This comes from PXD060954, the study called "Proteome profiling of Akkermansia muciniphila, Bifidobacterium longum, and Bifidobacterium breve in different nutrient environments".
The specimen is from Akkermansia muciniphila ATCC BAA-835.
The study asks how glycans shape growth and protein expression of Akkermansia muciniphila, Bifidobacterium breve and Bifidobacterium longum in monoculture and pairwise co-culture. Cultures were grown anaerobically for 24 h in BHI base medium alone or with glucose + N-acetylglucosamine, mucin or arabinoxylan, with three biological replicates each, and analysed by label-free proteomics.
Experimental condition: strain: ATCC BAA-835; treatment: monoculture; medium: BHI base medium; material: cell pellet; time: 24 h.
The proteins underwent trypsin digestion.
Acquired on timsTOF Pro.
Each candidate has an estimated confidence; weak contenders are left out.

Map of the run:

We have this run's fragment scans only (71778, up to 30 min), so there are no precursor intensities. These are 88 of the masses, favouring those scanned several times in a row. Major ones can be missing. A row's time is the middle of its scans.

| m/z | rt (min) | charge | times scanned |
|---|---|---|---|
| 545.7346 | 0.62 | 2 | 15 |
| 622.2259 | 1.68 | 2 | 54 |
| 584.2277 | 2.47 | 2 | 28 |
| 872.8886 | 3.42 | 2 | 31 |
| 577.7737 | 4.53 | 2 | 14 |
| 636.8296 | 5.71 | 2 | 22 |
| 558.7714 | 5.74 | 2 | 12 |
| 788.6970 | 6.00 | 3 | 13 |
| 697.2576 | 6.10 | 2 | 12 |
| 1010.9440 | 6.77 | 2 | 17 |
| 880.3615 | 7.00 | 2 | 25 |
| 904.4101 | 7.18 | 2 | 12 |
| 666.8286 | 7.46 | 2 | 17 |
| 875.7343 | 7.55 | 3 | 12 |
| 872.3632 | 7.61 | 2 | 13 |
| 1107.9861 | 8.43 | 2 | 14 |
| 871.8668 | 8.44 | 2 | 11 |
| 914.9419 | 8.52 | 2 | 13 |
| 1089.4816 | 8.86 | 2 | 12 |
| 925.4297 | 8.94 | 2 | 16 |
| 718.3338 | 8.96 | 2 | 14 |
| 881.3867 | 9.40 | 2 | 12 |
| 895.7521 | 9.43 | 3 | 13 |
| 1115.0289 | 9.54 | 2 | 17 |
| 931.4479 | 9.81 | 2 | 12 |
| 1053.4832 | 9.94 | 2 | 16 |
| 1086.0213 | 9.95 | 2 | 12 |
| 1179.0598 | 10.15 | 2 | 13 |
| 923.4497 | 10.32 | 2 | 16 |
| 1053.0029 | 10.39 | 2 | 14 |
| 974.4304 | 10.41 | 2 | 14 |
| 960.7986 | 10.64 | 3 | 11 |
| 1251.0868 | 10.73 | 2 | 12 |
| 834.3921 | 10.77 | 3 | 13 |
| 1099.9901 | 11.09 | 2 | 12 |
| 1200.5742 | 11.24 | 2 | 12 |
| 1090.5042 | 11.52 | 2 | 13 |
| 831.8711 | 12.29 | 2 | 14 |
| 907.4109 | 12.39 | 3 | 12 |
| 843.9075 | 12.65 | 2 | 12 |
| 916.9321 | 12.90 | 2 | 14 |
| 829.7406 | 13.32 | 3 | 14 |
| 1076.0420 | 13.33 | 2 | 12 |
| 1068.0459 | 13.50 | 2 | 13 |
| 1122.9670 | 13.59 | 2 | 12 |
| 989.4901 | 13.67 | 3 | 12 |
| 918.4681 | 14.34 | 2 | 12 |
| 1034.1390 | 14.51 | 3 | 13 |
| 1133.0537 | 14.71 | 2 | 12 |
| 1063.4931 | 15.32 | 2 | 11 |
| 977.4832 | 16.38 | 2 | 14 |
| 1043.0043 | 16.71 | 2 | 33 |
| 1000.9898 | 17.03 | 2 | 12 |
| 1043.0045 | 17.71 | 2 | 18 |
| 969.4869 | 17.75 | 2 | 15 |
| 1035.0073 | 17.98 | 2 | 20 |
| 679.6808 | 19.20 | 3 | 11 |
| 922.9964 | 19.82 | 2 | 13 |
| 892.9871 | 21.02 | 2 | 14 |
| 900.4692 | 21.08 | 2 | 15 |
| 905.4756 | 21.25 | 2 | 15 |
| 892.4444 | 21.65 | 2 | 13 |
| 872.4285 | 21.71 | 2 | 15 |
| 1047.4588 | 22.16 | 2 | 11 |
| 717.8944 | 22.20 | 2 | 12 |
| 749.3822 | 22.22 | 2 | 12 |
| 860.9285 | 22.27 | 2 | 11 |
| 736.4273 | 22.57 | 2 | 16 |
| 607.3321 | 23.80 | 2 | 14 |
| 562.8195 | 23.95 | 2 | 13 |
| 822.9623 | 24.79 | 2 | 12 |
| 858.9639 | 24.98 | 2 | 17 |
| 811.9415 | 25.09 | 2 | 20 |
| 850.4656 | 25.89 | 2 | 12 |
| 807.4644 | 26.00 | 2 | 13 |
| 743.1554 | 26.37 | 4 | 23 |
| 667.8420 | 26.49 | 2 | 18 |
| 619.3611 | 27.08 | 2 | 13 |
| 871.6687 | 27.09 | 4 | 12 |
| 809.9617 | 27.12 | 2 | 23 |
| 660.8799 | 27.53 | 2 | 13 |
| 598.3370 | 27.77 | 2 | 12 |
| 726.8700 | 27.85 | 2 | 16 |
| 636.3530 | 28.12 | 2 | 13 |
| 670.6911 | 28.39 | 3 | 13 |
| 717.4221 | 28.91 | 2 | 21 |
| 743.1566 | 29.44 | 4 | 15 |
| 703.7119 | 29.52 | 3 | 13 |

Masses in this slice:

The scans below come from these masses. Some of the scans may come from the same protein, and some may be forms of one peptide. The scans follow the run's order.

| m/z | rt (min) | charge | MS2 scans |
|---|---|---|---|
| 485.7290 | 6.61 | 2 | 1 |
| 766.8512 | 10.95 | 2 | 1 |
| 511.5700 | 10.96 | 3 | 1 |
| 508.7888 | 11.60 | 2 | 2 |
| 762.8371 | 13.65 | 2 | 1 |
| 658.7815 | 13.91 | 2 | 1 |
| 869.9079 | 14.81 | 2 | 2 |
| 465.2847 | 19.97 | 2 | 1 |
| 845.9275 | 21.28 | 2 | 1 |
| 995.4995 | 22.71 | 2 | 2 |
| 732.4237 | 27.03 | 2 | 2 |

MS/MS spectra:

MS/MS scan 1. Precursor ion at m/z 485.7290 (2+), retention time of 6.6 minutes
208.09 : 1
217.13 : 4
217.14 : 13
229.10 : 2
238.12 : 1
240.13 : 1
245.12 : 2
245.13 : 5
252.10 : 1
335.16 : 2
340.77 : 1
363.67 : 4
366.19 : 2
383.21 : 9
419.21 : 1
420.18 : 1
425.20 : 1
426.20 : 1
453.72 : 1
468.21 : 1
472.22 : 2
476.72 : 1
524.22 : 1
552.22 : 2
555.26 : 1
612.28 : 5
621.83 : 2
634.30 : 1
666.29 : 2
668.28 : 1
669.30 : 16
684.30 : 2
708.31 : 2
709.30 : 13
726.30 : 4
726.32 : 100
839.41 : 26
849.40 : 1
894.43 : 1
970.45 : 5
Fragment ions: 383.21 (y3), 555.26 (y5), 612.28 (y6), 669.30 (y7), 335.16 (y7²⁺), 726.32 (y8), 363.67 (y8²⁺), 839.41 (y9), 245.13 (b2), 366.19 (y3-NH3), 708.31 (y8-H2O), 709.30 (y8-NH3), 217.14 (a2), 476.72 (parent-H2O²⁺), 970.45 (parent)
Best candidate: MLGGGGDHAR 0.99

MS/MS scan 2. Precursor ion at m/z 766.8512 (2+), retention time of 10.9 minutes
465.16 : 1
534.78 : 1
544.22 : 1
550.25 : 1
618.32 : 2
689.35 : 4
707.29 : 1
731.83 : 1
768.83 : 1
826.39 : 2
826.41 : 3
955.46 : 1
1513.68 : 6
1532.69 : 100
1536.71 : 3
Fragment ions: 618.32 (y6), 689.35 (y7), 826.41 (y8), 955.46 (y9), 534.78 (y10²⁺), 465.16 (b4), 707.29 (b6), 1532.69 (parent)
Best candidate: AYDDLEHAEAATAR 0.90

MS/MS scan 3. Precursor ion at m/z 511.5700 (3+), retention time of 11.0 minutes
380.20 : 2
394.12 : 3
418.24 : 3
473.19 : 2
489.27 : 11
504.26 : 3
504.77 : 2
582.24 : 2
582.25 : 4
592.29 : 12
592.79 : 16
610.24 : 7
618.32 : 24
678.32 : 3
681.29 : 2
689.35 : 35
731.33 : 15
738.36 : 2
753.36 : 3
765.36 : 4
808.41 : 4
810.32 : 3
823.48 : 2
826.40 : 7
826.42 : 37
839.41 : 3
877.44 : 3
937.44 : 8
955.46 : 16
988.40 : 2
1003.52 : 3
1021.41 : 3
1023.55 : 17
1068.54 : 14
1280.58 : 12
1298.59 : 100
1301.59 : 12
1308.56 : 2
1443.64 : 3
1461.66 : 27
The same neutral mass as scan 2, in a different charge state and at about the same time. Shared peaks include scan 2's y6, y7, y8 and y9.
Fragment ions: 418.24 (y4), 489.27 (y5), 618.32 (y6), 689.35 (y7), 826.42 (y8), 955.46 (y9), 1068.54 (y10), 592.29 (y11²⁺), 1298.59 (y12), 1461.66 (y13), 731.33 (y13²⁺), 808.41 (y8-H2O), 937.44 (y9-H2O), 1280.58 (y12-H2O), 1443.64 (y13-H2O), 394.12 (int. YDD), 473.19 (int. DDLE), 592.79 (y11²⁺ 13C)
Best candidate: AYDDLEHAEAATAR 0.99

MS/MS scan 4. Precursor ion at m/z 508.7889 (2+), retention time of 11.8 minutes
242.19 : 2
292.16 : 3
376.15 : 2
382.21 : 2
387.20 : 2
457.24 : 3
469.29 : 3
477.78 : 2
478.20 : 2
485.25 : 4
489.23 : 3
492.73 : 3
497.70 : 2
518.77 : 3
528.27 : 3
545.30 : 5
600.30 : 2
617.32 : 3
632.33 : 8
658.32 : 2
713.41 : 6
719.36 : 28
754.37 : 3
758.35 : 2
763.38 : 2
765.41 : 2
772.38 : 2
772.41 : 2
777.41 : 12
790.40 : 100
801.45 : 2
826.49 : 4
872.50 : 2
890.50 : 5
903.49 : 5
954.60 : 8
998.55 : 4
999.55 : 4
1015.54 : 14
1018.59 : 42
Fragment ions: 545.30 (y5), 632.33 (y6), 719.36 (y7), 790.40 (y8), 903.49 (y9), 658.32 (b7), 528.27 (y5-NH3), 772.38 (y8-H2O)
Best candidate: LIASSGELAR 0.99

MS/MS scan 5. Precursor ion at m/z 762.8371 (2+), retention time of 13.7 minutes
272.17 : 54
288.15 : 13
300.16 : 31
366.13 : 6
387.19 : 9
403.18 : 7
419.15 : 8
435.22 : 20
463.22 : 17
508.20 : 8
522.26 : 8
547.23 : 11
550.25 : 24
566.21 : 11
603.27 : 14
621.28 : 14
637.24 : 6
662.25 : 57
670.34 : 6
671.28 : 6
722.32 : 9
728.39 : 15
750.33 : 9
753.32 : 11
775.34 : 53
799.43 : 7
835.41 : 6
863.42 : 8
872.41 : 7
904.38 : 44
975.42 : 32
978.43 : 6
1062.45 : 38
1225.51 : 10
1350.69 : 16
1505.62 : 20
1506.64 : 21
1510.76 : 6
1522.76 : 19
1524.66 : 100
Fragment ions: 272.17 (y2), 387.19 (y3), 547.23 (y4), 662.25 (y5), 775.34 (y6), 904.38 (y7), 975.42 (y8), 1062.45 (y9), 1225.51 (y10), 300.16 (b3), 463.22 (b4), 550.25 (b5), 621.28 (b6), 750.33 (b7), 863.42 (b8), 978.43 (b9), 603.27 (b6-H2O), 435.22 (a4), 522.26 (a5), 1524.66 (parent), 366.13 (int. DYS)
Best candidate: LADYSAELDC(cam)DPR 0.99

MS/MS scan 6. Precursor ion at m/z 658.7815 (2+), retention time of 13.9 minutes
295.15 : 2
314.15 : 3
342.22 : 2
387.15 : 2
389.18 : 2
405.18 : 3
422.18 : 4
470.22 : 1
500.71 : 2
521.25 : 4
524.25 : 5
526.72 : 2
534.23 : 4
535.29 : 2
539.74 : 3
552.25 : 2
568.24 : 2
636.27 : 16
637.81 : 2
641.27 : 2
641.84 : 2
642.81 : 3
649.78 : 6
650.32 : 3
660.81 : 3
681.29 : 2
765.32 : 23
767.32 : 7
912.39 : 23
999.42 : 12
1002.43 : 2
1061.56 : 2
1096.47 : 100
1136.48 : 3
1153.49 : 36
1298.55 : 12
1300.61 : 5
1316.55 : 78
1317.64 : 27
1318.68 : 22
Fragment ions: 422.18 (y3), 521.25 (y4), 636.27 (y5), 765.32 (y6), 912.39 (y7), 999.42 (y8), 1096.47 (y9), 1153.49 (y10), 405.18 (b4), 552.25 (b5), 681.29 (b6), 539.74 (y9-H2O²⁺), 568.24 (y10-H2O²⁺), 534.23 (b5-H2O), 524.25 (a5), 649.78 (parent-H2O²⁺), 1316.55 (parent), 389.18 (int. GPSF)
Best candidate: YGPSFEDVC(cam)SR 0.99

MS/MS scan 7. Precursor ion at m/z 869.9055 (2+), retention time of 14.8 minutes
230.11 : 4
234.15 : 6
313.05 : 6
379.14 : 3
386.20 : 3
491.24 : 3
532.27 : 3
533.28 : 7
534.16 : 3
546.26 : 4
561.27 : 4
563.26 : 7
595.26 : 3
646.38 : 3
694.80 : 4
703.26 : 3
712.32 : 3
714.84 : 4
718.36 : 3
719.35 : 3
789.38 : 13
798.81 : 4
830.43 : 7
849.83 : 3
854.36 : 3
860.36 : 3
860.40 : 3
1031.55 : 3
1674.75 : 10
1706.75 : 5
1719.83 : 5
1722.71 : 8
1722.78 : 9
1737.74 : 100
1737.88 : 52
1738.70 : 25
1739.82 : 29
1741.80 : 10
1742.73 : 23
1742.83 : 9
Fragment ions: none
Best candidate: not identified

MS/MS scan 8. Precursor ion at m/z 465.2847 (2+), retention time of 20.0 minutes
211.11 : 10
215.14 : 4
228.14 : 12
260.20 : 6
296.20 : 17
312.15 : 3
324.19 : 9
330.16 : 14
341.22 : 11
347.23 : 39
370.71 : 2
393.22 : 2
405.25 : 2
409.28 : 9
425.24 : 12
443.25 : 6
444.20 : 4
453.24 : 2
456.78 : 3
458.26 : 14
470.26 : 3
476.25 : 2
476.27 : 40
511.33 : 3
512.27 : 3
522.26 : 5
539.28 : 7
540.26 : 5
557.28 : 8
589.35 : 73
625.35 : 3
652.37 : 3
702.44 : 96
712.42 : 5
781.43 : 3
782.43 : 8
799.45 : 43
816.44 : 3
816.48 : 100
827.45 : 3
Fragment ions: 260.20 (y2), 347.23 (y3), 476.27 (y4), 589.35 (y5), 702.44 (y6), 816.48 (y7), 228.14 (b2), 341.22 (b3), 458.26 (y4-H2O), 799.45 (y7-NH3), 211.11 (b2-NH3), 324.19 (b3-NH3), 652.37 (b6-H2O), 312.15 (int. LES-H2O), 330.16 (int. LES), 443.25 (int. LLES)
Best candidate: INLLESLK 0.99

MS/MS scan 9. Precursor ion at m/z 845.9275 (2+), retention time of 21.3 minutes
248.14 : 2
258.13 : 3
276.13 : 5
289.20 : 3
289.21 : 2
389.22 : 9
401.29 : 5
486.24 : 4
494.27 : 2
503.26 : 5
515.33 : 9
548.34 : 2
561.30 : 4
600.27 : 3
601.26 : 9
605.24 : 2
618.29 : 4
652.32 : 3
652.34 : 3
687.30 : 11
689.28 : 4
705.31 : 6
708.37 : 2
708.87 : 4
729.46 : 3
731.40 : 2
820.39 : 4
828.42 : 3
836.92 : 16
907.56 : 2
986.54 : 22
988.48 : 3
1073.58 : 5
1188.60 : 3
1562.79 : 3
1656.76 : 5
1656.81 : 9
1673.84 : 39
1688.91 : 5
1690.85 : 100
Fragment ions: 401.29 (y3), 515.33 (y4), 729.46 (y6), 986.54 (y8), 1073.58 (y9), 1188.60 (y10), 708.37 (y12²⁺), 1562.79 (y13), 276.13 (b2), 389.22 (b3), 503.26 (b4), 618.29 (b5), 705.31 (b6), 258.13 (b2-H2O), 486.24 (b4-NH3), 600.27 (b5-H2O), 601.26 (b5-NH3), 687.30 (b6-H2O), 248.14 (a2), 836.92 (parent-H2O²⁺), 1690.85 (parent), 708.87 (y12²⁺ 13C)
Best candidate: QFLNDSPC(cam)TLNLLR 0.99

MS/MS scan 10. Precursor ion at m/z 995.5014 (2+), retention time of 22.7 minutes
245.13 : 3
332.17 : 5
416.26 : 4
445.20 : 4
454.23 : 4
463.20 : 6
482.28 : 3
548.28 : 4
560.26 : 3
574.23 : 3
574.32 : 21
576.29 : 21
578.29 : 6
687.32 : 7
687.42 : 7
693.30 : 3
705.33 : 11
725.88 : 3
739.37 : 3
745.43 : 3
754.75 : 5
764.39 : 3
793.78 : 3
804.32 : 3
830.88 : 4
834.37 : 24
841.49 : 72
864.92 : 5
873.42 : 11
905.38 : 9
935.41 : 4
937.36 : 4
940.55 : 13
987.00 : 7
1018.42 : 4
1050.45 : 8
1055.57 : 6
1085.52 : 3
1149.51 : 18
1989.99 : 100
Fragment ions: 416.26 (y3), 574.32 (y5), 687.42 (y6), 841.49 (y8), 940.55 (y9), 1055.57 (y10), 764.39 (y14²⁺), 873.42 (y16²⁺), 245.13 (b2), 332.17 (b3), 463.20 (b4), 576.29 (b5), 705.33 (b6), 834.37 (b7), 935.41 (b8), 1050.45 (b9), 1149.51 (b10), 864.92 (y16-NH3²⁺), 445.20 (b4-H2O), 687.32 (b6-H2O), 987.00 (parent-NH3²⁺), 1989.99 (parent)
Best candidate: MLSMLEETDVPGLGTQLR 0.99

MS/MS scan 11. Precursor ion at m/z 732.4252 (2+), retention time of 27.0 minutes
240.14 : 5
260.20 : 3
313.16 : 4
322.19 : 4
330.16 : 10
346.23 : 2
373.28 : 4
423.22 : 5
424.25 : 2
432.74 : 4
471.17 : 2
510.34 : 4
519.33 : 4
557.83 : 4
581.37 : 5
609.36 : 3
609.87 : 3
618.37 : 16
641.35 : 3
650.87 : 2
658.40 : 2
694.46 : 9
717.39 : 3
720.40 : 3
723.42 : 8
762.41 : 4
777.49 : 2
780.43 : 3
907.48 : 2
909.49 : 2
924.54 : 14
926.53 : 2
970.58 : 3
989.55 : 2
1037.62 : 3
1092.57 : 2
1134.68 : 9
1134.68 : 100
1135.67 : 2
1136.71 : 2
Fragment ions: none
Best candidate: unknown

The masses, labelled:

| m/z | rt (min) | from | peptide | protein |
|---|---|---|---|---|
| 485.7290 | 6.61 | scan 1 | MLGGGGDHAR | DNA repair protein RecN (B2UQH5) |
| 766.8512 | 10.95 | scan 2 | AYDDLEHAEAATAR | DNA repair protein RecN (B2UQH5) |
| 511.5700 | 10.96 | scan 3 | AYDDLEHAEAATAR | DNA repair protein RecN (B2UQH5) |
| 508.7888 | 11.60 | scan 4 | LIASSGELAR | DNA repair protein RecN (B2UQH5) |
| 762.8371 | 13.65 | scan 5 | LADYSAELDC(cam)DPR | DNA repair protein RecN (B2UQH5) |
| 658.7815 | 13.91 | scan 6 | YGPSFEDVC(cam)SR | DNA repair protein RecN (B2UQH5) |
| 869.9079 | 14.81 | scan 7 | not assigned | - |
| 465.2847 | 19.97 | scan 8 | INLLESLK | DNA repair protein RecN (B2UQH5) |
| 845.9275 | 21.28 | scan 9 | QFLNDSPC(cam)TLNLLR | DNA repair protein RecN (B2UQH5) |
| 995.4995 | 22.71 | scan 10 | MLSMLEETDVPGLGTQLR | DNA repair protein RecN (B2UQH5) |
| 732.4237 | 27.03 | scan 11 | not assigned | - |

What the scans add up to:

- Scans 1, 2, 3, 4, 5, 6, 8, 9 and 10: 8 peptides of DNA repair protein RecN (Amuc_0877, B2UQH5). These scans cover residues 106-119, 173-186, 231-248, 285-297, 306-313, 316-326, 429-438 and 533-542 of its 552 residues.